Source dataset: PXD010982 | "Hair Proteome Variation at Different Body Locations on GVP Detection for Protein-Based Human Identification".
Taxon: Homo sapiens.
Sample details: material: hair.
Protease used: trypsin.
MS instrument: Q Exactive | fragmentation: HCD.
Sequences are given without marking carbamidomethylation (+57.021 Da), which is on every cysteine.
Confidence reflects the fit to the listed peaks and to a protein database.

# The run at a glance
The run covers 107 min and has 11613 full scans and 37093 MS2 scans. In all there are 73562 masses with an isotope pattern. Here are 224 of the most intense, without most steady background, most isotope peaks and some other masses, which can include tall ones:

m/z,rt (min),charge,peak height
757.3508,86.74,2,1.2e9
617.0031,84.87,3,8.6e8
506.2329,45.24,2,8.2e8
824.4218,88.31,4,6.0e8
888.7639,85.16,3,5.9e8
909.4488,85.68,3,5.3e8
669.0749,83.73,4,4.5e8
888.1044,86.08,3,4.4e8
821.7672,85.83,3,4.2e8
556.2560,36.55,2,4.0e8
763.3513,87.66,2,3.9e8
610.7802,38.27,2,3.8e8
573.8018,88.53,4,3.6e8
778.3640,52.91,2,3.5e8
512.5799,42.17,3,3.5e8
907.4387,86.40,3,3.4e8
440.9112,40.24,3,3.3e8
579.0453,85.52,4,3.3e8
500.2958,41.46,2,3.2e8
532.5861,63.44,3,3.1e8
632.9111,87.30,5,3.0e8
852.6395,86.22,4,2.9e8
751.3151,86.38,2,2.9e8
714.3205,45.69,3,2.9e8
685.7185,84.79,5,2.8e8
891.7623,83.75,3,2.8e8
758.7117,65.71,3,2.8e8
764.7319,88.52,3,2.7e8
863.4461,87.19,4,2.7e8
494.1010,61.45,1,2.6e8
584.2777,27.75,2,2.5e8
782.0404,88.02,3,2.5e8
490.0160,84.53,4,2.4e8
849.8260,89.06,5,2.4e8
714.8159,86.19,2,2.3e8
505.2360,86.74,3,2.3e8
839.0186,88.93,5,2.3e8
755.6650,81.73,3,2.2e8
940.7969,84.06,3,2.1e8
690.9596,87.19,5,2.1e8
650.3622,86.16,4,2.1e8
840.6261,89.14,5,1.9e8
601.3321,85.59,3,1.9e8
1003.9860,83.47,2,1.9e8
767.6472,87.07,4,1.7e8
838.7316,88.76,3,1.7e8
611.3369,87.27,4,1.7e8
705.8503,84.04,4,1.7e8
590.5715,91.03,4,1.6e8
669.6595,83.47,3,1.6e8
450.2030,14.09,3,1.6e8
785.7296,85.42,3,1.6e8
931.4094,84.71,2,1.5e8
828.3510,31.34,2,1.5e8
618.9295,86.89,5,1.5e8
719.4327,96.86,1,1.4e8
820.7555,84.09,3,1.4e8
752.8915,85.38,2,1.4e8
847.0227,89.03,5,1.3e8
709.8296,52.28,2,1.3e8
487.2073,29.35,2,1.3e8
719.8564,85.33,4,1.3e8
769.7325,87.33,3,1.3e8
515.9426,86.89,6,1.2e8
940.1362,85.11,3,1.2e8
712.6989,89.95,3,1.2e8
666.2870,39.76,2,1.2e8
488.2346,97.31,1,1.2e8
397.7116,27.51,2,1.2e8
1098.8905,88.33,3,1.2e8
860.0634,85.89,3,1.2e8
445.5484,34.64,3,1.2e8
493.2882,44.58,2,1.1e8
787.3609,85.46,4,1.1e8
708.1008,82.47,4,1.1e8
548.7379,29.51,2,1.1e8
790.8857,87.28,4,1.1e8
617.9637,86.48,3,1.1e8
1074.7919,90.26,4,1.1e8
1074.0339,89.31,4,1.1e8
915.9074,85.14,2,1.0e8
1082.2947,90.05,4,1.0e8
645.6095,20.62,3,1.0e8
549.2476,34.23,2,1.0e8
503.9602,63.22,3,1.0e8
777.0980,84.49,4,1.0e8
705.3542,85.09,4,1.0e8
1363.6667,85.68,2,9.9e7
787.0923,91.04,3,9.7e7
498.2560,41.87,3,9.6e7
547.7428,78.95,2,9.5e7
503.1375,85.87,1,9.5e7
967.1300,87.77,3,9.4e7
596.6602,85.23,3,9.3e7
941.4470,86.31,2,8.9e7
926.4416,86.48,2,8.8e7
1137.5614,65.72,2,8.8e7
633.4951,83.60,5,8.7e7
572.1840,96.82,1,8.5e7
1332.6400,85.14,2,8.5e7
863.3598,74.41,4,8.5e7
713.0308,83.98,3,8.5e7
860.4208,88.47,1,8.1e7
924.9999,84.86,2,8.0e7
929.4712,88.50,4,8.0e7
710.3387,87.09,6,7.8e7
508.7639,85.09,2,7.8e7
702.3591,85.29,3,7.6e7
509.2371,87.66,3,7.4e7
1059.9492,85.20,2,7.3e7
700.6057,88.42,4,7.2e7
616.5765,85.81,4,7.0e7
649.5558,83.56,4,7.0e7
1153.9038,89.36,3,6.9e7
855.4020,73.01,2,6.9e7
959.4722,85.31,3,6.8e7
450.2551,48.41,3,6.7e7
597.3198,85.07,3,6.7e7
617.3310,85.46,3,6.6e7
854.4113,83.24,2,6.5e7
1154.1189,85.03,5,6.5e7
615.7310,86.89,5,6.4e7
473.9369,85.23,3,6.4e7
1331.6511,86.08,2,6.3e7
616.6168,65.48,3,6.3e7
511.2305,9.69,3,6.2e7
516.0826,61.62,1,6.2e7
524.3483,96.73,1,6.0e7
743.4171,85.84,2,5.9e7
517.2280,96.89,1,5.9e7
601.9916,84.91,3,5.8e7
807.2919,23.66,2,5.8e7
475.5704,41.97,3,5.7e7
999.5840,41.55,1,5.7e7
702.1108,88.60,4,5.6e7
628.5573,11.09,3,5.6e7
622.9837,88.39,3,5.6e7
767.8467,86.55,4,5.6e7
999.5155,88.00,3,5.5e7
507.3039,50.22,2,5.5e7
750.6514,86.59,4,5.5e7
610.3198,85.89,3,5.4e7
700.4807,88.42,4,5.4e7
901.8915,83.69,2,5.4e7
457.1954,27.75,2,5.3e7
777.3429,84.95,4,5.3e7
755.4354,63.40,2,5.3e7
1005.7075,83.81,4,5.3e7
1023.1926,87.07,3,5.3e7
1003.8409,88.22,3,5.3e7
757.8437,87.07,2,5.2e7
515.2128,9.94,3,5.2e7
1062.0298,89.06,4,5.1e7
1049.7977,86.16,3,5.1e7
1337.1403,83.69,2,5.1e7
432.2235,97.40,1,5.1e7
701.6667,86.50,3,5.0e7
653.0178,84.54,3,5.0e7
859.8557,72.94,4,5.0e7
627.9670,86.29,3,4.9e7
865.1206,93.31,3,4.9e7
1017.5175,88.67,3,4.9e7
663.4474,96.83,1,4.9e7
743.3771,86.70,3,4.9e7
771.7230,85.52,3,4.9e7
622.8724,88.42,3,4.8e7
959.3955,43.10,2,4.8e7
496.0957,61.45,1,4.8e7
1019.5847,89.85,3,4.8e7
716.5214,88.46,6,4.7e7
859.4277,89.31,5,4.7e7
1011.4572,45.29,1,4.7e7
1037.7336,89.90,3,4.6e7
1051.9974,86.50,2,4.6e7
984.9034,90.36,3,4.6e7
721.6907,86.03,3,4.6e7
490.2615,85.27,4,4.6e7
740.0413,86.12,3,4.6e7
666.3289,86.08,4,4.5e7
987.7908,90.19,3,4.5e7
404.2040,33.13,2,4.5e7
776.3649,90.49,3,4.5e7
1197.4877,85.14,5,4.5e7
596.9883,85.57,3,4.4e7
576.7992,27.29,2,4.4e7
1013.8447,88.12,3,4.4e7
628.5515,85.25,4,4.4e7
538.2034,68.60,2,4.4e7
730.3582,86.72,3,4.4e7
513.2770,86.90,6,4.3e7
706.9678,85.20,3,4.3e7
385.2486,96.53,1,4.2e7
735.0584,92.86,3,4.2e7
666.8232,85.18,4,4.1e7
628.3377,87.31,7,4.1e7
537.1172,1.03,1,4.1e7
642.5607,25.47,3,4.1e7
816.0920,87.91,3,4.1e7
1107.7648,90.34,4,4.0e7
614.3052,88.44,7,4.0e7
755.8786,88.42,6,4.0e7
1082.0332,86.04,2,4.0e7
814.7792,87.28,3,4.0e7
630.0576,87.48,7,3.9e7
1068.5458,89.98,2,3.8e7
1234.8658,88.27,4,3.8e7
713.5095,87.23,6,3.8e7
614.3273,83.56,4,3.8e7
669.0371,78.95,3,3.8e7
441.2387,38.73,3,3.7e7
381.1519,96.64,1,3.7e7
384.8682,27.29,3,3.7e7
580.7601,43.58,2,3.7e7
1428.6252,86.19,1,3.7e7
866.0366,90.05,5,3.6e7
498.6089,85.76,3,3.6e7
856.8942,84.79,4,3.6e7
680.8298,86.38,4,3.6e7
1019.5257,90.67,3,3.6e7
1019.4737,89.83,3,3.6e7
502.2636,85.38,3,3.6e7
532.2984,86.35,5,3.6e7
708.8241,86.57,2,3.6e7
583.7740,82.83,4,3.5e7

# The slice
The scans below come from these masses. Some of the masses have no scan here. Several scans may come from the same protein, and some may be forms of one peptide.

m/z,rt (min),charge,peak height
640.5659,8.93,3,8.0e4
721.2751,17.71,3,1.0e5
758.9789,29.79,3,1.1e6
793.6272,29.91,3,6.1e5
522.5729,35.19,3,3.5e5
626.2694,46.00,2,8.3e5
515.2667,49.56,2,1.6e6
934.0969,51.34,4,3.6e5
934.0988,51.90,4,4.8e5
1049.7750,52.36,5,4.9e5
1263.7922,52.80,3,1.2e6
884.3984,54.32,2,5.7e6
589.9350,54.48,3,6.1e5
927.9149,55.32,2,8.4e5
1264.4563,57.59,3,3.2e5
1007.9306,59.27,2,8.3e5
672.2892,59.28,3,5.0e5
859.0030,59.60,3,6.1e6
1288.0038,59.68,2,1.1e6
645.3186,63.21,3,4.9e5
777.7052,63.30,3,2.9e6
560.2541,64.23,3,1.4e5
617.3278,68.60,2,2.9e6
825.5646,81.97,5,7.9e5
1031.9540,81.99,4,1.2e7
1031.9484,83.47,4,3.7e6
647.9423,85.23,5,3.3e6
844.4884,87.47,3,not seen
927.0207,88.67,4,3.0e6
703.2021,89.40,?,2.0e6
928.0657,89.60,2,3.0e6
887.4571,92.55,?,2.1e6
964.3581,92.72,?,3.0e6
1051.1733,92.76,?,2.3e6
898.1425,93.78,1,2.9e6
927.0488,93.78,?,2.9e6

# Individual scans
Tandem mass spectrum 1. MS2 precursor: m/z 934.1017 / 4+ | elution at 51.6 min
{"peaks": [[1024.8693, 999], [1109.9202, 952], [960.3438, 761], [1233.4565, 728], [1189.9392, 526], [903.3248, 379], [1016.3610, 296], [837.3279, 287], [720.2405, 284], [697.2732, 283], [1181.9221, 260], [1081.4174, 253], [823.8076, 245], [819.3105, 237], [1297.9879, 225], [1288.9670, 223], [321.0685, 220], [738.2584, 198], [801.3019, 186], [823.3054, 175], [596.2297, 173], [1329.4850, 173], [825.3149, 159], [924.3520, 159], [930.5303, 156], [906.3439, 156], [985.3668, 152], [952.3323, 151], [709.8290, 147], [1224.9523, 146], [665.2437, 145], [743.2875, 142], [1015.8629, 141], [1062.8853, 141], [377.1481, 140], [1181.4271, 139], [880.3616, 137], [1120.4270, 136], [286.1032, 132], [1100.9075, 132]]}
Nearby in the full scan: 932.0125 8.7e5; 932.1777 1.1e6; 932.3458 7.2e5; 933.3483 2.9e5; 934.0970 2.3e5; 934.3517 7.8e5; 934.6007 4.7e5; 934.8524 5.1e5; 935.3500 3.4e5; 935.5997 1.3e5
First choice: VSSCCGSVSSEQSCGLENCCRPSCCQTTCCR
Confidence: 0.99
Next best: none in contention
Protein: Keratin-associated protein 4-5 (KRTAP4-5, Q9BYR2) (or a close relative)
Fragment assignments:
1024.8693 y15^2
1109.9202 y17^2
960.3438 y14^2
1233.4565 y19^2
1189.9392 y18^2
903.3248 y13^2
1016.3610 y15-NH3^2
837.3279 b8
720.2405 b7-H2O
697.2732 y5
1181.9221 y18-NH3^2+i
1081.4174 y16^2
823.8076 y12^2+i
819.3105 b8-H2O
1288.9670 y20-NH3^2
321.0685 int(CC)
738.2584 b7
823.3054 y12^2
596.2297 y4
1329.4850 y10
924.3520 b9
906.3439 b9-H2O
985.3668 y7
1224.9523 y19-NH3^2
665.2437 y10^2
743.2875 y11^2
1015.8629 y15-H2O^2
1181.4271 y18-NH3^2
1100.9075 y17-H2O^2

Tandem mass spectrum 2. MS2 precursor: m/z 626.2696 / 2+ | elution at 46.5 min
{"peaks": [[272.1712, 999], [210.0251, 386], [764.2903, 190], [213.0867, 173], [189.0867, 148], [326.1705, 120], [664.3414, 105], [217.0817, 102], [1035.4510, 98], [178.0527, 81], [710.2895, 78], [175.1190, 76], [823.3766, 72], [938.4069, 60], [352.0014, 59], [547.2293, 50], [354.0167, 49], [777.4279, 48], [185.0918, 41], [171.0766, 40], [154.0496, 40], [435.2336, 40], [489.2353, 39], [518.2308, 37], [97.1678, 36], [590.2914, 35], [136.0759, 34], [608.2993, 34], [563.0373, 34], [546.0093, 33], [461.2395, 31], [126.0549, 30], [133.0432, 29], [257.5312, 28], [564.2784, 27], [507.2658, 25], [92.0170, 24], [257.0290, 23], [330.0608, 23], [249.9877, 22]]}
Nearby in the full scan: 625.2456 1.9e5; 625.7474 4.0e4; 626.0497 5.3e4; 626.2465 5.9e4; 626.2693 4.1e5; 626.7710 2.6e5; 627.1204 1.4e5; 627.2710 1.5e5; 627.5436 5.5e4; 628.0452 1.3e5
First choice: SEPDLYCDPR
Confidence: 0.99
Next best: none in contention
Protein: Plakophilin-1 (PKP1, Q13835)
Fragment assignments:
272.1712 y2
764.2903 int(PDLYCD)
213.0867 int(PD)
189.0867 a2
326.1705 int(PDL)
217.0817 b2
1035.4510 y8
710.2895 y5
175.1190 y1
823.3766 y6
938.4069 y7
547.2293 y4
185.0918 int(PD-CO)
489.2353 int(PDLY)
518.2308 y8^2
136.0759 Imm-Y
133.0432 Imm-C(cam)

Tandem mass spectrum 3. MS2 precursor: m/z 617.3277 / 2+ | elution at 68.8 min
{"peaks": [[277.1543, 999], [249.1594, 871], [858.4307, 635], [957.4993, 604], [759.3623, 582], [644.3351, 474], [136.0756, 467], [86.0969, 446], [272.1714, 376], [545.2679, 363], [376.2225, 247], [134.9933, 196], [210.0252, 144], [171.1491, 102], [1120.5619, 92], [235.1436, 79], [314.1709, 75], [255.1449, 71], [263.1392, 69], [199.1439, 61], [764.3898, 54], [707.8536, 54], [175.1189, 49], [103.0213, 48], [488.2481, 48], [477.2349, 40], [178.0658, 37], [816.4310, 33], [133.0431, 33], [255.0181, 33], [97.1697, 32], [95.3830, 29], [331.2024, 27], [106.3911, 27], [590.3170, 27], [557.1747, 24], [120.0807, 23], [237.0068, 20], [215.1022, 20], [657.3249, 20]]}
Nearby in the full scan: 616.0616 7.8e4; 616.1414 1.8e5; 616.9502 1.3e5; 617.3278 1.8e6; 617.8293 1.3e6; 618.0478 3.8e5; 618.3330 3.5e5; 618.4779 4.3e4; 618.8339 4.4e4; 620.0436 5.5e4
First choice: IYVVDVGSEPR
Confidence: 0.99
Next best: none in contention
Protein: Methanethiol oxidase (SELENBP1, Q13228)
Fragment assignments:
277.1543 b2
249.1594 a2
858.4307 y8
957.4993 y9
759.3623 y7
644.3351 y6
136.0756 Imm-Y
86.0969 Imm-L/I
272.1714 y2
545.2679 y5
376.2225 b3
171.1491 int(VV-CO)
1120.5619 y10
235.1436 int(YV-CO)
314.1709 int(VVD)
255.1449 y2-NH3
263.1392 int(YV)
199.1439 int(VV)
175.1189 y1
488.2481 y4
477.2349 int(YVVD)
590.3170 b5
215.1022 int(VD)

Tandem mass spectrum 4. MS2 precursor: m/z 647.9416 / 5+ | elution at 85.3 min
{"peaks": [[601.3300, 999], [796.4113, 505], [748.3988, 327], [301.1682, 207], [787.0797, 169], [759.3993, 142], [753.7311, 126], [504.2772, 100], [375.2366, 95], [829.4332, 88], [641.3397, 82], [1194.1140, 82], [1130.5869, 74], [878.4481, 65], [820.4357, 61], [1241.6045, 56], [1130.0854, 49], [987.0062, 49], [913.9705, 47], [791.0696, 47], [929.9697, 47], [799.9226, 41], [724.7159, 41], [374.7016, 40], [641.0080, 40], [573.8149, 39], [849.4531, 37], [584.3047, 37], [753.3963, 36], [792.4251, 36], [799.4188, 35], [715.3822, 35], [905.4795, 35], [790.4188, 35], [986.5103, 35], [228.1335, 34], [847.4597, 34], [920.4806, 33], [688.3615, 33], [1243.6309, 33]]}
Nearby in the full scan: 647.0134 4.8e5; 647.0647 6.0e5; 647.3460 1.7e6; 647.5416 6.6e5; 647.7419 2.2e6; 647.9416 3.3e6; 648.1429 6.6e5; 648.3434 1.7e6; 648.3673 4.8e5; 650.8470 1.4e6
First choice: SGASLLSNMSRHPLLHRVMGNQVFPEVTR as its M+2 isotope
Confidence: 0.90
Next best: none in contention
Protein: Plakophilin-1 (PKP1, Q13835)
Fragment assignments:
601.3300 y5
796.4113 b22^3
748.3988 y6
301.1682 y5^2
753.7311 b21^3
504.2772 y4
375.2366 y3
829.4332 b23^3
1194.1140 b22^2
1130.5869 b21^2+i
878.4481 b24^3
1241.6045 b12
1130.0854 b21^2
374.7016 y6^2
584.3047 y5-NH3
228.1335 int(QV)
847.4597 y7
920.4806 b17-H2O^2

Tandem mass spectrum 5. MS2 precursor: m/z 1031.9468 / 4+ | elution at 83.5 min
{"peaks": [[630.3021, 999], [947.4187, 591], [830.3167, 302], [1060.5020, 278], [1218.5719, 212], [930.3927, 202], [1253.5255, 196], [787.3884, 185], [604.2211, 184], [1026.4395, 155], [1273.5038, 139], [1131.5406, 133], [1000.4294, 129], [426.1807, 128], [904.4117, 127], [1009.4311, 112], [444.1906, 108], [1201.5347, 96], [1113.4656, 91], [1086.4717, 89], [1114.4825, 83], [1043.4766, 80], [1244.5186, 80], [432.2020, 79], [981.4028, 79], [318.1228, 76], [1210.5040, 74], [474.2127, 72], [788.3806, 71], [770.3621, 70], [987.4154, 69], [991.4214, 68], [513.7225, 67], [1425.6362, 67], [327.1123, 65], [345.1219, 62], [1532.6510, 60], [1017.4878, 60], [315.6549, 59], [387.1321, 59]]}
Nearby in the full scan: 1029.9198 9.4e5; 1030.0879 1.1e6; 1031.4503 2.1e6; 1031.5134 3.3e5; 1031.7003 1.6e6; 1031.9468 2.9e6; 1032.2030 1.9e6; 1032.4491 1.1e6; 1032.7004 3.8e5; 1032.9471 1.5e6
First choice: CPSVCPEPVSCPSTSCRPLSCSPGSSASAICRPTCPR as its M+3 isotope
Confidence: 0.90
Next best: none in contention
Protein: Keratin-associated protein 16-1 (KRTAP16-1, A8MUX0) (or a close relative)
Fragment assignments:
630.3021 y5
830.3167 b7
1253.5255 b22^2
604.2211 b5
1026.4395 b9
1273.5038 b11
426.1807 b4-H2O
444.1906 b4
1113.4656 b10
1086.4717 b19^2
1244.5186 b22-H2O^2
432.2020 y3
981.4028 b17^2
327.1123 b3-H2O
345.1219 b3
315.6549 y5^2
387.1321 int(CPE)

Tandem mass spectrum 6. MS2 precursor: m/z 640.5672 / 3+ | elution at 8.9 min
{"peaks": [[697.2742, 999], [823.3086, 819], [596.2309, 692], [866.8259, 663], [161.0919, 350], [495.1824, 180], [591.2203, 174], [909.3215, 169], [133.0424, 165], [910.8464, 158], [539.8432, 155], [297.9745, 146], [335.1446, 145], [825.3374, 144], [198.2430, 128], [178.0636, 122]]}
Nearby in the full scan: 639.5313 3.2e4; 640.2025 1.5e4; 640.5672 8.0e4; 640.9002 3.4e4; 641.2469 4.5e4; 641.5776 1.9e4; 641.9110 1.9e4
Against scan 1, this peptide measures about 1813.70 Da lighter. The peaks in common include scan 1's y4, y5 and y12^2.
First choice: NCCRPSCCQTTCCR
Confidence: 0.99
Next best: none in contention
Protein: Keratin-associated protein 4-12 (KRTAP4-12, Q9BQ66) (or a close relative)
Fragment assignments:
697.2742 y5
823.3086 y12^2
596.2309 y4
495.1824 y3
591.2203 b4
133.0424 Imm-C(cam)
335.1446 y2
825.3374 y6

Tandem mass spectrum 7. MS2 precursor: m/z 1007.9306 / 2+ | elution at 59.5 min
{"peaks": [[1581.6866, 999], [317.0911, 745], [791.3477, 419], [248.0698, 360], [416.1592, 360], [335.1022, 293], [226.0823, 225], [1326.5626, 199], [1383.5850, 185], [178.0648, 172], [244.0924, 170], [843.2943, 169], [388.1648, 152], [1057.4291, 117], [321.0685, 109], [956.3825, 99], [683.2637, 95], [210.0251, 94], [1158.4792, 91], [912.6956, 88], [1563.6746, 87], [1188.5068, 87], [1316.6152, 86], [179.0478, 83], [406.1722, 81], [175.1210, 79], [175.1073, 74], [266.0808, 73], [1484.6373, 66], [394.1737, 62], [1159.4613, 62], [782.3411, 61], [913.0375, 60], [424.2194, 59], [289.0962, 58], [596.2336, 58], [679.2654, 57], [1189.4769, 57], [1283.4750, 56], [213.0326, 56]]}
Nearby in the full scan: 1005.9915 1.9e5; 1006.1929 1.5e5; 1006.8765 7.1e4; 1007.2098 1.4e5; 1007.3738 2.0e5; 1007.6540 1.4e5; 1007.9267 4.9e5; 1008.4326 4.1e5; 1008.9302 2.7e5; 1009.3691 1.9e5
First choice: SCSVPTGPATTICSSDKSC
Confidence: 0.99
Next best: none in contention
Protein: Keratin-associated protein 3-2 (KRTAP3-2, Q9BYR7) (or a close relative)
Fragment assignments:
1581.6866 y15
317.0911 b3-H2O
791.3477 y15^2
248.0698 b2
416.1592 b4-H2O
335.1022 b3
1326.5626 y12
1383.5850 y13
843.2943 y7
1057.4291 y9
956.3825 y8
683.2637 y6
1158.4792 y10
1563.6746 y15-H2O
179.0478 y1
266.0808 y2
1484.6373 y14
394.1737 y3
782.3411 y15-H2O^2
424.2194 int(PTGPA)
596.2336 y5

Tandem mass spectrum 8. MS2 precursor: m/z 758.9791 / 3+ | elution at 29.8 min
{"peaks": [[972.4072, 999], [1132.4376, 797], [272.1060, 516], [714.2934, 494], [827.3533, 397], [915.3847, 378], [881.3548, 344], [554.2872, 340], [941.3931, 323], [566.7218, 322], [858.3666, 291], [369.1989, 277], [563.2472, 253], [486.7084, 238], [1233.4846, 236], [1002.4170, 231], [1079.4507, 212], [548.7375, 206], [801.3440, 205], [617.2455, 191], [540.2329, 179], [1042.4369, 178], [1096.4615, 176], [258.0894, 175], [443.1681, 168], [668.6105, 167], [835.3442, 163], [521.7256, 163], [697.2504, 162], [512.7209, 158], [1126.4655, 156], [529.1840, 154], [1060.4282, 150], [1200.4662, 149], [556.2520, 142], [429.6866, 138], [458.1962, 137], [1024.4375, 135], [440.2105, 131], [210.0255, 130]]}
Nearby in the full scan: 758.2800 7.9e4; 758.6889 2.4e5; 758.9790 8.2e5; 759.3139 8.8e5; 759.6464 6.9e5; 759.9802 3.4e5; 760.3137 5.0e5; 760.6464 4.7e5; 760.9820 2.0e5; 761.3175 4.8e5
First choice: not identified

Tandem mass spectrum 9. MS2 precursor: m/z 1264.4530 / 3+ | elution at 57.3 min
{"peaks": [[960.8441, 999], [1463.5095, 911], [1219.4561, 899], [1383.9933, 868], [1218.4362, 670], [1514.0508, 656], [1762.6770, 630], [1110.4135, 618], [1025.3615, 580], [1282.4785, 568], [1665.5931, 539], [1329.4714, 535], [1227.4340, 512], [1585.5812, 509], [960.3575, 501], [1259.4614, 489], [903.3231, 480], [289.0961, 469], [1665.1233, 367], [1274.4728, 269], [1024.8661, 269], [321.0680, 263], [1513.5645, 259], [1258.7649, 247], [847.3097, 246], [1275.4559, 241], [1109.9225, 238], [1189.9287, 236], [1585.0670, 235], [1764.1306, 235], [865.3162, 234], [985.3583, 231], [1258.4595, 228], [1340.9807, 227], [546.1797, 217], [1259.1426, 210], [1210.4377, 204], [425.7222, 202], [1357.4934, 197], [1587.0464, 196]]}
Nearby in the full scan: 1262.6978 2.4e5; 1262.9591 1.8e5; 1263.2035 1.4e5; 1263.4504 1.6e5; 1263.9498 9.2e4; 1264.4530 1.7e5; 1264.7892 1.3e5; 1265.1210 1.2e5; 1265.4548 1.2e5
First choice: VN[Deamidated]SCCGSVCSDQGCGLENCCRPSCCQTTCCR as its M+1 isotope
Confidence: 0.75
Next best: VN[Deamidated]SCCGSVCSDQ[Deamidated]GCGLENCCRPSCCQTTCCR [0.10]; another sequence or form [0.15]
Protein: Keratin-associated protein 4-12 (KRTAP4-12, Q9BQ66) (or a close relative)
Fragment assignments, assuming the first:
1463.5095 y23^2
1218.4362 y19^2
1025.3615 b9
1282.4785 y20^2
1329.4714 y10
1585.5812 y26^2+i
960.3575 y14^2
903.3231 y13^2
1665.1233 y27^2
1024.8661 y15^2
847.3097 b8-H2O
1109.9225 y17^2
1189.9287 y18^2
1585.0670 y26^2
865.3162 b8
985.3583 y7
1258.4595 parent-NH3^3

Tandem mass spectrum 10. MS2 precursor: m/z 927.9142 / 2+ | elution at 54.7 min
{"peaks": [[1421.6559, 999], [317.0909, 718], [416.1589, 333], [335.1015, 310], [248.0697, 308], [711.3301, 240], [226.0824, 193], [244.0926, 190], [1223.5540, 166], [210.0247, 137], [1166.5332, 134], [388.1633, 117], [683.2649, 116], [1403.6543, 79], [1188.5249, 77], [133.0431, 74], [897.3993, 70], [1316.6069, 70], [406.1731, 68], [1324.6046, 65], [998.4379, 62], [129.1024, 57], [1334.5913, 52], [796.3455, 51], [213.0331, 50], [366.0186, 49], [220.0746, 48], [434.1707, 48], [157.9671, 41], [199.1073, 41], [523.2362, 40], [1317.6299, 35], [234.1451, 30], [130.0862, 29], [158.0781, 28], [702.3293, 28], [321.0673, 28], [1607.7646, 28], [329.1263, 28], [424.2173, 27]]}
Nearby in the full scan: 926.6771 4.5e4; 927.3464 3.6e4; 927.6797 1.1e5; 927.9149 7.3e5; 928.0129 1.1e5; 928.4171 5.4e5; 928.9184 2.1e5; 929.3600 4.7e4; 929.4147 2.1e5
Relative to scan 7, the neutral mass is about 160.03 Da lighter. Shared peaks include that scan's b2 and b3. Shifted by that mass: that scan's y3 to 234.1451 (y2 here), y6 to 523.2362 (y5 here), y7 to 683.2649 (y6 here), y8 to 796.3455 (y7 here), y9 to 897.3993 (y8 here).
First choice: SCSVPTGPATTICSSDKS
Confidence: 0.99
Next best: none in contention
Protein: Keratin-associated protein 3-2 (KRTAP3-2, Q9BYR7) (or a close relative)
Fragment assignments:
1421.6559 y14
317.0909 b3-H2O
416.1589 b4-H2O
335.1015 b3
248.0697 b2
711.3301 y14^2
1223.5540 y12
1166.5332 y11
683.2649 y6
1403.6543 y14-H2O
133.0431 Imm-C(cam)
897.3993 y8
406.1731 a4
1324.6046 y13
998.4379 y9
796.3455 y7
220.0746 a2
434.1707 b4
199.1073 int(PT)
523.2362 y5
234.1451 y2
702.3293 y14-H2O^2
1607.7646 y16
424.2173 int(PTGPA)

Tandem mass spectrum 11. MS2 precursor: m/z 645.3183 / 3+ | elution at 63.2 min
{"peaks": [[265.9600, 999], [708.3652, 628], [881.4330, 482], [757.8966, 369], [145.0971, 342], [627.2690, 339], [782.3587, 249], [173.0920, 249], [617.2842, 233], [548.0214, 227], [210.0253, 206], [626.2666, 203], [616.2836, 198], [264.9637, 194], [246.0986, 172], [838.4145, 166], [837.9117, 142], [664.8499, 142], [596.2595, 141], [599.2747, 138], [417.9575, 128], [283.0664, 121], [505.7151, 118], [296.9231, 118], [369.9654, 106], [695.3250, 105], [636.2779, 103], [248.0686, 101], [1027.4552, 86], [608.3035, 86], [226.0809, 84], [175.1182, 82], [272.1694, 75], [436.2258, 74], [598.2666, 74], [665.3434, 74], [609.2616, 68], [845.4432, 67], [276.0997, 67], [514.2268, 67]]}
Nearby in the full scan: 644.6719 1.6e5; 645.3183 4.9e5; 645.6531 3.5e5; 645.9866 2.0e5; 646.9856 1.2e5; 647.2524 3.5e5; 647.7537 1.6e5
First choice: TASCVSLLCRPVCSRPA
Confidence: 0.90
Next best: none in contention
Protein: Keratin-associated protein 10-10 (KRTAP10-10, P60014) (or a close relative)
Fragment assignments:
708.3652 y12^2
881.4330 y15^2
757.8966 y13^2
145.0971 a2
173.0920 b2
838.4145 y14^2+i
837.9117 y14^2
664.8499 y11^2
608.3035 y10^2

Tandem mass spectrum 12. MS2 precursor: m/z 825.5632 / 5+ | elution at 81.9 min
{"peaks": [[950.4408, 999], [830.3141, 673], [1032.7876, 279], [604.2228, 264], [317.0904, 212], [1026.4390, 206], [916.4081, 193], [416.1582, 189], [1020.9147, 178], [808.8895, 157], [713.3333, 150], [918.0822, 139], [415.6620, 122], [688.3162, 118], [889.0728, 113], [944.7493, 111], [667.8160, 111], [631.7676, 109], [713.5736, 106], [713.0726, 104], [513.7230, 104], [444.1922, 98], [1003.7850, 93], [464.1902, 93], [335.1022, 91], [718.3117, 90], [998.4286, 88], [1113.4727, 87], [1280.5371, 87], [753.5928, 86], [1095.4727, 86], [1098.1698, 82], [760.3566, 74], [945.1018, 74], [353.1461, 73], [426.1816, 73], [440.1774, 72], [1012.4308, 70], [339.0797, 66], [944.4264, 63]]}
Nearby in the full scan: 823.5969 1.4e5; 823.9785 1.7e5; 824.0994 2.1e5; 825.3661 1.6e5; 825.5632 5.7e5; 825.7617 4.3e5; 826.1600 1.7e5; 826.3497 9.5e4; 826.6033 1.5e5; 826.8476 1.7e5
First choice: CPSVCPEPVSCPSTSCRPLSCSPGSSASAICRPTCPR as its M+2 isotope
Confidence: 0.90
Next best: none in contention
Protein: Keratin-associated protein 16-1 (KRTAP16-1, A8MUX0) (or a close relative)
Fragment assignments:
950.4408 y26^3
830.3141 b7
1032.7876 y28^3
604.2228 b5
317.0904 int(SCS-H2O)
1026.4390 b9
1020.9147 b18-H2O^2
808.8895 y15^2
918.0822 y25^3
889.0728 y24^3
444.1922 b4
1003.7850 y27^3
335.1022 int(SCS)
1113.4727 b10
1095.4727 b10-H2O
1098.1698 y30^3
760.3566 y14^2
426.1816 b4-H2O

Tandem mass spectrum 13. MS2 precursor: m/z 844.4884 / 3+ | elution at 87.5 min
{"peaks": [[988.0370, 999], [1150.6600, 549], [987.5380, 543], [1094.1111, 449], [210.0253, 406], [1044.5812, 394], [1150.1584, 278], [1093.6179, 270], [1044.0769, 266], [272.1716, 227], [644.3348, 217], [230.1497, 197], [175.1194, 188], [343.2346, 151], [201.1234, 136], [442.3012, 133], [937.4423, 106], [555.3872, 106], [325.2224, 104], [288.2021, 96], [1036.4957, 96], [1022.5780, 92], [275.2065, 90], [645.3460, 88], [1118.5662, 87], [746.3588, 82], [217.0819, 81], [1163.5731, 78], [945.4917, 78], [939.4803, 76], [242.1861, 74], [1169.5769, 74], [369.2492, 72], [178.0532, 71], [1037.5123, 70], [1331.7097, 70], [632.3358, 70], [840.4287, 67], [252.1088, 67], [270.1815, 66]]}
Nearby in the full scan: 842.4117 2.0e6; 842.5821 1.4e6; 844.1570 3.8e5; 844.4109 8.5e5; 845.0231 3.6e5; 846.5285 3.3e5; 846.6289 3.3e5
First choice: TKLVLPSLISSRIYVVDVGSEPR as its M+3 isotope
Confidence: 0.90
Next best: none in contention
Protein: Methanethiol oxidase (SELENBP1, Q13228)
Fragment assignments:
988.0370 y18^2+i
1150.6600 y21^2+i
987.5380 y18^2
1094.1111 y20^2+i
1044.5812 y19^2+i
1150.1584 y21^2
1093.6179 y20^2
1044.0769 y19^2
272.1716 y2
644.3348 y6
230.1497 b2
175.1194 y1
343.2346 b3
442.3012 b4
555.3872 b5
325.2224 b3-H2O
939.4803 y9-H2O
840.4287 y8-H2O

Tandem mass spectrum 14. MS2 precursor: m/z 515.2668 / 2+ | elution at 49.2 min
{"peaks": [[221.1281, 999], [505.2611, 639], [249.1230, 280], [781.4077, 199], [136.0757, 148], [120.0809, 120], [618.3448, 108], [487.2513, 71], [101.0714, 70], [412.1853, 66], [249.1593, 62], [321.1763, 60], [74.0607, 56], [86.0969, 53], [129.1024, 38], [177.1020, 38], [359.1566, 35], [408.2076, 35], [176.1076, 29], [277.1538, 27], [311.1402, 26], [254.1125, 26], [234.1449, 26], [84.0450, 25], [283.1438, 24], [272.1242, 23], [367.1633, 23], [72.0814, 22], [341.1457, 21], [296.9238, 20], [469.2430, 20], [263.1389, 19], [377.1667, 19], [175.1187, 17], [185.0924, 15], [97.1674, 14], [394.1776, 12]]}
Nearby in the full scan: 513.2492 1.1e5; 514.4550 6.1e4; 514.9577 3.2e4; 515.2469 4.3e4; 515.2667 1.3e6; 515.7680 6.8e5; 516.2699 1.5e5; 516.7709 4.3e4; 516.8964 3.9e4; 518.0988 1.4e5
First choice: TFYIPSSSK
Confidence: 0.99
Next best: none in contention
Protein: Keratin-associated protein 16-1 (KRTAP16-1, A8MUX0) (or a close relative)
Fragment assignments:
221.1281 a2
505.2611 y5
249.1230 b2
781.4077 y7
136.0757 Imm-Y
120.0809 Imm-F
618.3448 y6
487.2513 y5-H2O
412.1853 b3
249.1593 int(YI-CO)
321.1763 y3
74.0607 a1
86.0969 Imm-L/I
129.1024 y1-H2O
359.1566 int(PSSS)
408.2076 y4
277.1538 int(YI)
311.1402 int(FY)
254.1125 int(PSS-H2O)
234.1449 y2
283.1438 int(FY-CO)
272.1242 int(PSS)
185.0924 int(PS)
394.1776 b3-H2O

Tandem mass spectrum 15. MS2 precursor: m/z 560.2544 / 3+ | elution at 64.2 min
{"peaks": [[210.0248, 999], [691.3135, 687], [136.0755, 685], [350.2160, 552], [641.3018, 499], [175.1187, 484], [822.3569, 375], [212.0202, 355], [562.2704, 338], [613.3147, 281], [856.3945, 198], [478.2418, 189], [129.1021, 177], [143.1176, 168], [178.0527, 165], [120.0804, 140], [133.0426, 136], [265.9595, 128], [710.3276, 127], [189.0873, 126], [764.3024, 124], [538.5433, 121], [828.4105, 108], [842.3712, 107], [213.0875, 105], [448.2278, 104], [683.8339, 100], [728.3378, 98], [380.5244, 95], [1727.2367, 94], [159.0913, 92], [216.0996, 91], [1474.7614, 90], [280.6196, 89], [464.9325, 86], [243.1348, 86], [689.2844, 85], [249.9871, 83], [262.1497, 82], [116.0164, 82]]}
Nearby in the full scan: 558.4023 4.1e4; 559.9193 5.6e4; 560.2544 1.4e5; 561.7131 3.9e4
First choice: RFSSYSQMENWSR as its M+1 isotope
Confidence: 0.99
Next best: none in contention
Protein: Plakophilin-1 (PKP1, Q13835)
Fragment assignments:
691.3135 y5
136.0755 Imm-Y
641.3018 b5
175.1187 y1
822.3569 y6
562.2704 y4
856.3945 b7
478.2418 b4
120.0804 Imm-F
710.3276 b6-H2O
448.2278 y3
728.3378 b6
159.0913 Imm-W
216.0996 int(SQ)
262.1497 y2

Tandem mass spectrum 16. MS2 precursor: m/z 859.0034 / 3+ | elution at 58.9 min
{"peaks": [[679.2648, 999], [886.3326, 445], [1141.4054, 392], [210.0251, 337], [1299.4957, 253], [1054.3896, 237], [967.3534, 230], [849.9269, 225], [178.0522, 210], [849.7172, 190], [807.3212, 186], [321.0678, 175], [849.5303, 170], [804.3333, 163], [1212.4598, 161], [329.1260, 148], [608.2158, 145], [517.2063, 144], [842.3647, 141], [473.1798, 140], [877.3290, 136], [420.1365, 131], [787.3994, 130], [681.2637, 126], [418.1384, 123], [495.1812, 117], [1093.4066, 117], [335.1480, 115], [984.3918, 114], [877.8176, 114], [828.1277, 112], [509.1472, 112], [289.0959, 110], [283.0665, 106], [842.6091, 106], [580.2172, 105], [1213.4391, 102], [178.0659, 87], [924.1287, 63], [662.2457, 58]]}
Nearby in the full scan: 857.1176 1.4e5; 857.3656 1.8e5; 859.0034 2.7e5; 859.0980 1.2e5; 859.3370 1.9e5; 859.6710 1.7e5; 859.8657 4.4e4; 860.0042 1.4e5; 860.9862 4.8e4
First choice: STCCVPVPSCGASASSCQPSCCR
Confidence: 0.99
Next best: none in contention
Protein: Keratin-associated protein 10-10 (KRTAP10-10, P60014) (or a close relative)
Fragment assignments:
679.2648 y5
886.3326 y16^2
1141.4054 y9
1299.4957 y11
1054.3896 y8
967.3534 y7
807.3212 y6
321.0678 int(CC)
804.3333 b7
1212.4598 y10
608.2158 b5
473.1798 int(SCQP)
877.3290 y16-H2O^2
420.1365 int(CCV)
495.1812 y3
335.1480 y2
984.3918 y18^2
877.8176 y16-NH3^2
509.1472 b4
289.0959 int(CQ)
580.2172 a5
662.2457 y5-NH3

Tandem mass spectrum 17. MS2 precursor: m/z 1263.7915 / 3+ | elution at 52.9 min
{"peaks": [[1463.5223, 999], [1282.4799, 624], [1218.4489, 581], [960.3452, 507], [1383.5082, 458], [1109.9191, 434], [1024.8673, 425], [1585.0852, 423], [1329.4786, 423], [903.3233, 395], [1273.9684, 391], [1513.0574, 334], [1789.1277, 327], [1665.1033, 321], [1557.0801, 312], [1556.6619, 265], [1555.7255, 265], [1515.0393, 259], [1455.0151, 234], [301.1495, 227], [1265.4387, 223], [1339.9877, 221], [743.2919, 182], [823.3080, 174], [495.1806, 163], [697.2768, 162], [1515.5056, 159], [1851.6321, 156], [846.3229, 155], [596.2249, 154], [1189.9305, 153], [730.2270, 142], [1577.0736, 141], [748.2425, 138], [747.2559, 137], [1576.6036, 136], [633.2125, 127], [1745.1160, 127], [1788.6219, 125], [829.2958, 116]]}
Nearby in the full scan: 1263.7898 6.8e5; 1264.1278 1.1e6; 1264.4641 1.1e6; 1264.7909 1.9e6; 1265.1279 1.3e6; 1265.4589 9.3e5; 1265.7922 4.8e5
Against scan 6, the neutral mass is about 1869.67 Da heavier. The peaks in common include that scan's y3, y4, y5 and y12^2.
First choice: VNSCCGSVCSDQGCGLENCCRPSCCQTTCCR
Confidence: 0.99
Next best: none in contention
Protein: Keratin-associated protein 4-12 (KRTAP4-12, Q9BQ66) (or a close relative)
Fragment assignments:
1463.5223 y23^2
1282.4799 y20^2
1218.4489 y19^2
960.3452 y14^2
1383.5082 y22^2
1109.9191 y17^2
1024.8673 y15^2
1585.0852 y26^2
1329.4786 y10
903.3233 y13^2
1273.9684 y20-NH3^2
1513.0574 y24^2
1789.1277 y29^2+i
1665.1033 y27^2
1455.0151 y23-NH3^2
301.1495 b3
1339.9877 y21^2
743.2919 y11^2
823.3080 y12^2
495.1806 y3
697.2768 y5
846.3229 b8-H2O
596.2249 y4
1189.9305 y18^2
748.2425 b7-NH3
747.2559 b7-H2O
633.2125 int(PSCCQ)
1745.1160 y28^2
1788.6219 y29^2

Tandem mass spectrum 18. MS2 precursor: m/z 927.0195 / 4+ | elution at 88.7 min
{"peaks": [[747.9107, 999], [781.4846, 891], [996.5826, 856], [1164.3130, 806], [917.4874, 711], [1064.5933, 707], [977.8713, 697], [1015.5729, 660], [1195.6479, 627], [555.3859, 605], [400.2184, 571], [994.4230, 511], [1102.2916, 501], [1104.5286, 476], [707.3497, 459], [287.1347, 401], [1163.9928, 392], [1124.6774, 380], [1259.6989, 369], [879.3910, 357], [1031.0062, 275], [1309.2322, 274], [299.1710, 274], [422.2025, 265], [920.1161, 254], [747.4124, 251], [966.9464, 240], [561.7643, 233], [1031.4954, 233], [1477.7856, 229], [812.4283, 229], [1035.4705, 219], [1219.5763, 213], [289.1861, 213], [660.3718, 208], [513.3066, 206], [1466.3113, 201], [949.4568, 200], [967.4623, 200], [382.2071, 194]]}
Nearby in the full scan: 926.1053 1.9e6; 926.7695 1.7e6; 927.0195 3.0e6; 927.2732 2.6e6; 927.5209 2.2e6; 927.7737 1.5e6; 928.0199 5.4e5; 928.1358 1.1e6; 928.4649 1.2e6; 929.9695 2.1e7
First choice: LTGQLFLGGSIVKGGPVQVLEDEELKSQPEPLVVK as its M+1 isotope
Confidence: 0.90
Next best: none in contention
Protein: Methanethiol oxidase (SELENBP1, Q13228)
Fragment assignments:
781.4846 y7
996.5826 y9
1064.5933 y30^3
977.8713 y28^3
1015.5729 y29^3
1195.6479 y22^2
555.3859 y5
400.2184 b4
1102.2916 y31^3
287.1347 int(TGQ)
1163.9928 y33^3
1124.6774 y10
1259.6989 y23^2
1309.2322 y24^2
299.1710 int(GQL)
660.3718 b6
513.3066 b5
1466.3113 y28^2
382.2071 b4-H2O

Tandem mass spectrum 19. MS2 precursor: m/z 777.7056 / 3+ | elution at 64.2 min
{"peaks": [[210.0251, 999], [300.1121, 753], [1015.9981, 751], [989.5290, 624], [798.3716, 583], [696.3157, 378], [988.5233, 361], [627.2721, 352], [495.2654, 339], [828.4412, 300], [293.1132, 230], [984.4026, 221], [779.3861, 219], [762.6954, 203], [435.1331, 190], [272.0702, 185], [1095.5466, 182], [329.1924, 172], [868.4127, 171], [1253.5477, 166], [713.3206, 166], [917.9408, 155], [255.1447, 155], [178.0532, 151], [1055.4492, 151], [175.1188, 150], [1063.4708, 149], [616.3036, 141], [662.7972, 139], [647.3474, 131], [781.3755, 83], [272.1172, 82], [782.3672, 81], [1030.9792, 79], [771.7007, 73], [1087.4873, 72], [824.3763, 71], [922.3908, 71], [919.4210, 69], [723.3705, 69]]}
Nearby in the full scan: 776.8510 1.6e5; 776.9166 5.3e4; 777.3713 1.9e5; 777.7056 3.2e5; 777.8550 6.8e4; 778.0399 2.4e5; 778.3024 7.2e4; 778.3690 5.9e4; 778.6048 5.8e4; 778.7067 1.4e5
First choice: no confident match

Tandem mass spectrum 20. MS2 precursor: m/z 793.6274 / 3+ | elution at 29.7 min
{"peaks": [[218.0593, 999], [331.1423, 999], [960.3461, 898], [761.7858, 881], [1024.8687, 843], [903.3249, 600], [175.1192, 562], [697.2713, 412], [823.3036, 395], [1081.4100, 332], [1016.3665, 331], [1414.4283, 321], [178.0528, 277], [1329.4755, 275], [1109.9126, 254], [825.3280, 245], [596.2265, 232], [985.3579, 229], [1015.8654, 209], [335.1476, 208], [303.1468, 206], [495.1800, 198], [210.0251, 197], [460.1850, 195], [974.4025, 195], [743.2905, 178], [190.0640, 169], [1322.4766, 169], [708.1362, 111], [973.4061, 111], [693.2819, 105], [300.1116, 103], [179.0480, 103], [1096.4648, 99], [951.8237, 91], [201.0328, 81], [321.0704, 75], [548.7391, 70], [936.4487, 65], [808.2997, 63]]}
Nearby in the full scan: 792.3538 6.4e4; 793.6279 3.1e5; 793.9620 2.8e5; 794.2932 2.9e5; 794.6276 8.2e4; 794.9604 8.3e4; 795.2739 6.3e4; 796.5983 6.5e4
Against scan 6, this peptide measures about 459.18 Da heavier. Recurring here: scan 6's y2, y3, y4, y5, y6 and y12^2.
First choice: CGLENCCRPSCCQTTCCR
Confidence: 0.99
Next best: none in contention
Protein: Keratin-associated protein 4-12 (KRTAP4-12, Q9BQ66) (or a close relative)
Fragment assignments:
218.0593 b2
331.1423 b3
960.3461 y14^2
1024.8687 y15^2
903.3249 y13^2
175.1192 y1
697.2713 y5
823.3036 y12^2
1081.4100 y16^2
1016.3665 y15-NH3^2
1329.4755 y10
1109.9126 y17^2
825.3280 y6
596.2265 y4
985.3579 y7
1015.8654 y15-H2O^2
335.1476 y2
303.1468 a3
495.1800 y3
460.1850 b4
743.2905 y11^2
190.0640 a2
951.8237 y14-NH3^2
321.0704 int(CC)
808.2997 y6-NH3

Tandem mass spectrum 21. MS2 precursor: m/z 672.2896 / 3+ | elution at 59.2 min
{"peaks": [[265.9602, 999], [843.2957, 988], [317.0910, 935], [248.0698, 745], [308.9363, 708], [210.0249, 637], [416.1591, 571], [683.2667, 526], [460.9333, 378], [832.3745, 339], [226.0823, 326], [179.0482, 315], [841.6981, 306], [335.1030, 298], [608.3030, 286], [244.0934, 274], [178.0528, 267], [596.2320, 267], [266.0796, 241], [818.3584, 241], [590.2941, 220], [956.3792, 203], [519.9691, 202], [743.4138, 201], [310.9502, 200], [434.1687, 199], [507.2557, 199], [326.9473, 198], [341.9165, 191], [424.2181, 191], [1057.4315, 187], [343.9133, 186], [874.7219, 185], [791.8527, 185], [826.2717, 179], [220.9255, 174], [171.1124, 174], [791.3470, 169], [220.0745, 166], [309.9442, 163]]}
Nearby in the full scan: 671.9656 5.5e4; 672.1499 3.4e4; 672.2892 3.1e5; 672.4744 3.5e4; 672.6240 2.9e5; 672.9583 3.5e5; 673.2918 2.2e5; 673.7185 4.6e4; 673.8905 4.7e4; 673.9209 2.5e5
The same neutral mass as scan 7, at another charge and at about the same time. Shared peaks include scan 7's y1, y2, y5, y6, y7, y8, y9 and y15^2.
First choice: SCSVPTGPATTICSSDKSC
Confidence: 0.99
Next best: none in contention
Protein: Keratin-associated protein 3-2 (KRTAP3-2, Q9BYR7) (or a close relative)
Fragment assignments:
843.2957 y7
317.0910 b3-H2O
248.0698 b2
416.1591 b4-H2O
683.2667 y6
832.3745 y16-NH3^2
179.0482 y1
335.1030 b3
596.2320 y5
266.0796 y2
956.3792 y8
434.1687 b4
424.2181 int(PTGPA)
1057.4315 y9
791.8527 y15^2+i
826.2717 y7-NH3
791.3470 y15^2
220.0745 a2

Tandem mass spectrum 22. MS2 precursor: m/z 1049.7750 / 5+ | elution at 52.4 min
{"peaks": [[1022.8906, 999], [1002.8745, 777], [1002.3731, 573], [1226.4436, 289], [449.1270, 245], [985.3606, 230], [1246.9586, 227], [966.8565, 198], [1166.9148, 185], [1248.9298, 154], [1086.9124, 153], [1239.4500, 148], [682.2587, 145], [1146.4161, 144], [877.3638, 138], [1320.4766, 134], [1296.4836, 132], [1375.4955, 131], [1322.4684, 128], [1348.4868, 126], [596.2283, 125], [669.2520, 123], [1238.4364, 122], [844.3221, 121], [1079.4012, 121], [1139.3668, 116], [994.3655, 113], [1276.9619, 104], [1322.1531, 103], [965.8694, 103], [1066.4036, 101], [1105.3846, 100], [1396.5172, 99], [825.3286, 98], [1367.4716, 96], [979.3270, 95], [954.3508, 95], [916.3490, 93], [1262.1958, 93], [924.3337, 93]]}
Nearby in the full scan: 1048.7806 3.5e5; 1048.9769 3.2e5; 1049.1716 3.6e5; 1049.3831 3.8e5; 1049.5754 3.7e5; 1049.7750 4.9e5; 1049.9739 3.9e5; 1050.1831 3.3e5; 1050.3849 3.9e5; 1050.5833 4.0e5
First choice: TTCCRPSCCVSSCCRPQCCQ[Deamidated]SVCCQPTCCRPSCCQTTCCR as its M+1 isotope
Confidence: 0.50
Next best: TTCCRPSCCVSSCCRPQ[Deamidated]CCQSVCCQPTCCRPSCCQTTCCR as its M+1 isotope [0.15]; TTCCRPSCCVSSCCRPQ[Deamidated]CCQ[Deamidated]SVCCQPTCCRPSCCQTTCCR [0.15]; another sequence or form [0.20]
Protein: Keratin-associated protein 4-12 (KRTAP4-12, Q9BQ66) (or a close relative), if the peptide is right
Fragment assignments, assuming the first:
1002.8745 y15^2+i
1002.3731 y15^2
1226.4436 y18^2
449.1270 int(QCC)
985.3606 y7
966.8565 b15^2
1239.4500 b19^2
1146.4161 y17^2
1375.4955 y21-NH3^2
596.2283 y4
1079.4012 b17^2
1066.4036 y16^2
825.3286 y6

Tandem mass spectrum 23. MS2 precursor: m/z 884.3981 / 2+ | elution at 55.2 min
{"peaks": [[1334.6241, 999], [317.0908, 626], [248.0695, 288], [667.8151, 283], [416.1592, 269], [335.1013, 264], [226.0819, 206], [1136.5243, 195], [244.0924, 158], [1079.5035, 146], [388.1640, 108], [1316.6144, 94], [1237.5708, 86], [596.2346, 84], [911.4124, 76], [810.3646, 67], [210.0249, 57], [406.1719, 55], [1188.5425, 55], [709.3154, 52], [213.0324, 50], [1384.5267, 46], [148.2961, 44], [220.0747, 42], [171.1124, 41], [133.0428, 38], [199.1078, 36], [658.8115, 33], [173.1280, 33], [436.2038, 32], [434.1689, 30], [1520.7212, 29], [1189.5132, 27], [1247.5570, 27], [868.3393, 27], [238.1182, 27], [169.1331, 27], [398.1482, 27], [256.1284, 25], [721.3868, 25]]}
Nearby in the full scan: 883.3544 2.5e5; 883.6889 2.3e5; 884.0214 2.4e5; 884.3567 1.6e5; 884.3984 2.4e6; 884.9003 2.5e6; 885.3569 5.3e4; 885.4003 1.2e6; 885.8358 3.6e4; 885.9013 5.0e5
Against scan 10, the neutral mass is about 87.03 Da lighter. Recurring here: that scan's b2, b3 and b4. Moved by the same mass: scan 10's y5 to 436.2038 (y4 here), y6 to 596.2346 (y5 here), y7 to 709.3154 (y6 here), y8 to 810.3646 (y7 here), y9 to 911.4124 (y8 here).
First choice: SCSVPTGPATTICSSDK
Confidence: 0.99
Next best: none in contention
Protein: Keratin-associated protein 3-2 (KRTAP3-2, Q9BYR7) (or a close relative)
Fragment assignments:
1334.6241 y13
317.0908 b3-H2O
248.0695 b2
667.8151 y13^2
416.1592 b4-H2O
335.1013 b3
1136.5243 y11
1079.5035 y10
1316.6144 y13-H2O
1237.5708 y12
596.2346 y5
911.4124 y8
810.3646 y7
406.1719 a4
709.3154 y6
220.0747 a2
171.1124 int(PT-CO)
133.0428 Imm-C(cam)
199.1078 int(PT)
658.8115 y13-H2O^2
436.2038 y4
434.1689 b4
1520.7212 y15
238.1182 int(PTG-H2O)
256.1284 int(PTG)

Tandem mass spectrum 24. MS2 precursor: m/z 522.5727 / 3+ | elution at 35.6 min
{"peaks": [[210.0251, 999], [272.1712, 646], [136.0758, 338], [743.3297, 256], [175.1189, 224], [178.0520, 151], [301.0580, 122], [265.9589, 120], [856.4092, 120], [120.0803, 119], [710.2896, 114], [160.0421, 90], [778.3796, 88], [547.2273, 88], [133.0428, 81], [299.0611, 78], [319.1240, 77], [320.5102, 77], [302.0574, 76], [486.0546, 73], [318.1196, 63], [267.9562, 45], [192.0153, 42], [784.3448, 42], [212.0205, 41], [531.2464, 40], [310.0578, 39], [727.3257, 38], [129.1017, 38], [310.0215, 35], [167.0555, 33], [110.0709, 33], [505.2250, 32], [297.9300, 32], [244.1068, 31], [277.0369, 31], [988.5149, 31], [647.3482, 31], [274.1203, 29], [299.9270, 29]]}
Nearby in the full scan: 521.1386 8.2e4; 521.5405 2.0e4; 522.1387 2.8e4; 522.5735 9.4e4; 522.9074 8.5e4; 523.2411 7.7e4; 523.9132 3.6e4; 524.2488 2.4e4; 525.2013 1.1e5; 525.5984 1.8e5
Against scan 2, this peptide measures about 314.17 Da heavier. The peaks in common include that scan's y1, y2, y4 and y5. Moved by the same mass: that scan's b2 to 531.2464 (b5 here).
First choice: ASRSEPDLYCDPR
Confidence: 0.99
Next best: none in contention
Protein: Plakophilin-1 (PKP1, Q13835)
Fragment assignments:
272.1712 y2
136.0758 Imm-Y
743.3297 b7
175.1189 y1
856.4092 b8
710.2896 y5
547.2273 y4
133.0428 Imm-C(cam)
531.2464 b5
274.1203 y4^2

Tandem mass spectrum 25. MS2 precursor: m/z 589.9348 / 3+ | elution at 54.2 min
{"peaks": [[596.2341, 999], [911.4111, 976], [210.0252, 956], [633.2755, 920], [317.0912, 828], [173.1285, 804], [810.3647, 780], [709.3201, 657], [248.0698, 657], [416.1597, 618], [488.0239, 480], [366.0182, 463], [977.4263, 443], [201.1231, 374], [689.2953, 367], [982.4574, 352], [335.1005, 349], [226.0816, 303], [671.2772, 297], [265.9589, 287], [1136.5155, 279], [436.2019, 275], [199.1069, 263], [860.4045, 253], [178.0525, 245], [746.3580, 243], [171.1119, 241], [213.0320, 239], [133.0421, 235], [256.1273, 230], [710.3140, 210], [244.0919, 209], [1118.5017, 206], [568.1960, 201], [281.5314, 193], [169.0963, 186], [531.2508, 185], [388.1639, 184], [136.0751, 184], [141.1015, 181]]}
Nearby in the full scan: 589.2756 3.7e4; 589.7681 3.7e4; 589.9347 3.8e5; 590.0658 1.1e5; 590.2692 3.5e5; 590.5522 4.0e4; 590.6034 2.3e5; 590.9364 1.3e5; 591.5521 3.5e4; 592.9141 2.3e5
Same neutral mass as scan 23, in a different charge state. The peaks in common include scan 23's b2, b3, y4, y5, y6, y7, y8 and y11.
First choice: SCSVPTGPATTICSSDK
Confidence: 0.99
Next best: none in contention
Protein: Keratin-associated protein 3-2 (KRTAP3-2, Q9BYR7) (or a close relative)
Fragment assignments:
596.2341 y5
911.4111 y8
317.0912 b3-H2O
810.3647 y7
709.3201 y6
248.0698 b2
416.1597 b4-H2O
689.2953 b7
982.4574 y9
335.1005 b3
671.2772 b7-H2O
1136.5155 y11
436.2019 y4
199.1069 int(PT)
171.1119 int(PT-CO)
133.0421 Imm-C(cam)
256.1273 int(PTG)
1118.5017 y11-H2O
169.0963 int(PA)
531.2508 y10-H2O^2
141.1015 int(PA-CO)

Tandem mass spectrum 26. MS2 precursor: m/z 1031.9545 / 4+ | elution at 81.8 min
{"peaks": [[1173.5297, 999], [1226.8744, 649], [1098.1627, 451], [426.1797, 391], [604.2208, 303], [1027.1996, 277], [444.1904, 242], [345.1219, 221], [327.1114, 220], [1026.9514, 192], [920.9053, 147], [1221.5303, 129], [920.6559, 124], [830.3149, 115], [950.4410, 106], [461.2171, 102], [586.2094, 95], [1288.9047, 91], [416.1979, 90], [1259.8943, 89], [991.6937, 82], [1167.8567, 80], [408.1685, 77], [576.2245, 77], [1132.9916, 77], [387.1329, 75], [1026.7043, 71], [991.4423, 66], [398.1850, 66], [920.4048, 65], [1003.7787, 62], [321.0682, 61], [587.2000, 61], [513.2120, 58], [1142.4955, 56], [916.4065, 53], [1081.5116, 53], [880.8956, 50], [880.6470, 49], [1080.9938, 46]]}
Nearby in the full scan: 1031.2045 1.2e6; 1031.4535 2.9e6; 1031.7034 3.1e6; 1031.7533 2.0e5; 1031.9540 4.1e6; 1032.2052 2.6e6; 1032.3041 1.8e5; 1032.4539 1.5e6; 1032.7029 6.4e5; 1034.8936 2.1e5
First choice: CPSVCPEPVSCPSTSCRPLSCSPGSSASAICRPTCPR as its M+3 isotope
Confidence: 0.60
Next best: another sequence or form [0.40]
Protein: Keratin-associated protein 16-1 (KRTAP16-1, A8MUX0) (or a close relative), if the peptide is right
Fragment assignments:
1173.5297 y32^3
1226.8744 y33^3
1098.1627 y30^3
426.1797 b4-H2O
604.2208 b5
1027.1996 parent-NH3^4+i
444.1904 b4
345.1219 b3
327.1114 b3-H2O
1026.9514 parent-NH3^4
830.3149 b7
950.4410 y26^3
586.2094 b5-H2O
1288.9047 y35^3
416.1979 a4
1259.8943 y34^3
576.2245 a5
387.1329 int(CPE)
1026.7043 parent-H2O^4
1003.7787 y27^3
1080.9938 y20^2

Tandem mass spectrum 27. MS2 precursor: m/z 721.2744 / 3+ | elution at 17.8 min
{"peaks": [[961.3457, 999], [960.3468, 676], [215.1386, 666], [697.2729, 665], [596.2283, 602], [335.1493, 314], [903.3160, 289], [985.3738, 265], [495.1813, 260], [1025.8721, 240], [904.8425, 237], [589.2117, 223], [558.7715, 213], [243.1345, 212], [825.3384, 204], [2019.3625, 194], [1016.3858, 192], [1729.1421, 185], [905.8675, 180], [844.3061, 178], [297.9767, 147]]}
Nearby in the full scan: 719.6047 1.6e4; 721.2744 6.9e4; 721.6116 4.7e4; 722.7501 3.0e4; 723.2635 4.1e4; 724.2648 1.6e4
Relative to scan 20, this peptide measures about 217.06 Da lighter. The peaks in common include scan 20's y2, y3, y4, y5, y6, y7, y13^2 and y14^2.
First choice: LENCCRPSCCQTTCCR
Confidence: 0.99
Next best: none in contention
Protein: Keratin-associated protein 4-12 (KRTAP4-12, Q9BQ66) (or a close relative)
Fragment assignments:
960.3468 y14^2
215.1386 a2
697.2729 y5
596.2283 y4
335.1493 y2
903.3160 y13^2
985.3738 y7
495.1813 y3
243.1345 b2
825.3384 y6

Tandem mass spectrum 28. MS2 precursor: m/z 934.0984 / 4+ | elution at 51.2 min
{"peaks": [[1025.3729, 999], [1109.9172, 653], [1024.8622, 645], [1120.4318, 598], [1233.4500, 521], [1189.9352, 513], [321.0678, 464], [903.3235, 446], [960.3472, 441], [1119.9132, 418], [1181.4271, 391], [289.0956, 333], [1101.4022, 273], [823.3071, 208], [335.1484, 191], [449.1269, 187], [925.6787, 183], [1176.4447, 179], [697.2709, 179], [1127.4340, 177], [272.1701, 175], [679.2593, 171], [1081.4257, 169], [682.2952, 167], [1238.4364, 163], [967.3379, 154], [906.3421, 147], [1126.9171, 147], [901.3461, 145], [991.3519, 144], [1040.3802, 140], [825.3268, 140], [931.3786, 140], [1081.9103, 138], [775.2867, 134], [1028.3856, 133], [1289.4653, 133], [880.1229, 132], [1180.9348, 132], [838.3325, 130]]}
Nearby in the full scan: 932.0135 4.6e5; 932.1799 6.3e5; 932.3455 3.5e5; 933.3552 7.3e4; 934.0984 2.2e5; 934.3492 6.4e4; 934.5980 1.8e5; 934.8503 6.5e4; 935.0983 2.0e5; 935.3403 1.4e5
The same precursor as scan 1 and at about the same time. Recurring here: that scan's y5, y12^2, y13^2, y14^2, y15^2, y17^2, y18^2 and y19^2.
First choice: VSSCCGSVSSEQSCGLENCCRPSCCQTTCCR
Confidence: 0.90
Next best: none in contention
Protein: Keratin-associated protein 4-5 (KRTAP4-5, Q9BYR2) (or a close relative)
Fragment assignments:
1025.3729 y15^2+i
1109.9172 y17^2
1024.8622 y15^2
1233.4500 y19^2
1189.9352 y18^2
321.0678 int(CC)
903.3235 y13^2
960.3472 y14^2
1181.4271 y18-NH3^2
289.0956 int(CQ)
1101.4022 y17-NH3^2
823.3071 y12^2
335.1484 y2
449.1269 int(CCQ)
697.2709 y5
679.2593 y5-H2O
967.3379 y7-H2O
906.3421 b9-H2O
825.3268 y6
1028.3856 y25^3
1180.9348 y18-H2O^2

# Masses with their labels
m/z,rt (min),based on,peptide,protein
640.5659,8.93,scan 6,NCCRPSCCQTTCCR,KRTAP4-12 (or a close relative)
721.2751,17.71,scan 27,LENCCRPSCCQTTCCR,KRTAP4-12 (or a close relative)
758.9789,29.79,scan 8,unknown,-
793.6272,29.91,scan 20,CGLENCCRPSCCQTTCCR,KRTAP4-12 (or a close relative)
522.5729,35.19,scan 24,ASRSEPDLYCDPR,PKP1
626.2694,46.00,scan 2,SEPDLYCDPR,PKP1
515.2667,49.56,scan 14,TFYIPSSSK,KRTAP16-1 (or a close relative)
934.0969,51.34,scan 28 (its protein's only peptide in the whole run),VSSCCGSVSSEQSCGLENCCRPSCCQTTCCR,KRTAP4-5 (or a close relative) (rests on one peptide)
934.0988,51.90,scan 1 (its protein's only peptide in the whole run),VSSCCGSVSSEQSCGLENCCRPSCCQTTCCR,KRTAP4-5 (or a close relative) (rests on one peptide)
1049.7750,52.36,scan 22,TTCCRPSCCVSSCCRPQCCQ[Deamidated]SVCCQPTCCRPSCCQTTCCR as its M+1 isotope (uncertain),"KRTAP4-12 (or a close relative), if the peptide is right"
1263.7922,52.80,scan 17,VNSCCGSVCSDQGCGLENCCRPSCCQTTCCR,KRTAP4-12 (or a close relative)
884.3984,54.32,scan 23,SCSVPTGPATTICSSDK,KRTAP3-2 (or a close relative)
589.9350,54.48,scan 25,SCSVPTGPATTICSSDK,KRTAP3-2 (or a close relative)
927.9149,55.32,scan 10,SCSVPTGPATTICSSDKS,KRTAP3-2 (or a close relative)
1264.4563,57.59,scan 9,VN[Deamidated]SCCGSVCSDQGCGLENCCRPSCCQTTCCR as its M+1 isotope (uncertain),KRTAP4-12 (or a close relative)
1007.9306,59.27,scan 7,SCSVPTGPATTICSSDKSC,KRTAP3-2 (or a close relative)
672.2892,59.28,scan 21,SCSVPTGPATTICSSDKSC,KRTAP3-2 (or a close relative)
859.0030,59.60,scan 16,STCCVPVPSCGASASSCQPSCCR,KRTAP10-10 (or a close relative)
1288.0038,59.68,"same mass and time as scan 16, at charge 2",STCCVPVPSCGASASSCQPSCCR,KRTAP10-10 (or a close relative)
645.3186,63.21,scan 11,TASCVSLLCRPVCSRPA,KRTAP10-10 (or a close relative)
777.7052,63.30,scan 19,unknown,-
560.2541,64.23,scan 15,RFSSYSQMENWSR as its M+1 isotope,PKP1
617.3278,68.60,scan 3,IYVVDVGSEPR,SELENBP1
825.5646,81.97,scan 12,CPSVCPEPVSCPSTSCRPLSCSPGSSASAICRPTCPR as its M+2 isotope,KRTAP16-1 (or a close relative)
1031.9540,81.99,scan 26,CPSVCPEPVSCPSTSCRPLSCSPGSSASAICRPTCPR as its M+3 isotope (uncertain),"KRTAP16-1 (or a close relative), if the peptide is right"
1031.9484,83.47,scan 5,CPSVCPEPVSCPSTSCRPLSCSPGSSASAICRPTCPR as its M+3 isotope,KRTAP16-1 (or a close relative)
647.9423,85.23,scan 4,SGASLLSNMSRHPLLHRVMGNQVFPEVTR as its M+2 isotope,PKP1
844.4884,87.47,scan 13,TKLVLPSLISSRIYVVDVGSEPR as its M+3 isotope,SELENBP1
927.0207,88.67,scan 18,LTGQLFLGGSIVKGGPVQVLEDEELKSQPEPLVVK as its M+1 isotope,SELENBP1
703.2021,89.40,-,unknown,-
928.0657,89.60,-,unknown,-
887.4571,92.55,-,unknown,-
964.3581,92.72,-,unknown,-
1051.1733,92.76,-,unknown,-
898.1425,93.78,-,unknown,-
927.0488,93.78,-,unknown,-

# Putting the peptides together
- Scans 2, 4, 15 and 24: 4 peptides of Plakophilin-1 (PKP1, Q13835). These scans cover residues 116-128, 152-164 and 614-642 of its 747 residues.
- Scans 3, 13 and 18: 3 peptides of Methanethiol oxidase (SELENBP1, Q13228). These scans cover residues 92-114 and 345-379 of its 472 residues.
- Scans 5, 12 and 14: 2 peptides of Keratin-associated protein 16-1 (KRTAP16-1, A8MUX0). These scans cover residues 339-384 of its 517 residues. Scan 26 may belong here too.
- Scans 6, 9, 17, 20 and 27: 4 peptides of Keratin-associated protein 4-12 (KRTAP4-12, Q9BQ66). These scans cover residues 2-32 of its 201 residues. Each could also come from a close relative. Scan 22 may belong here too.
- Scans 7, 10, 21, 23 and 25: 3 peptides of Keratin-associated protein 3-2 (KRTAP3-2, Q9BYR7). These scans cover residues 8-26 of its 98 residues.
- Scans 11 and 16: 2 peptides of Keratin-associated protein 10-10 (KRTAP10-10, P60014). These scans cover residues 200-239 of its 251 residues. 1 of the peptides could also come from a close relative.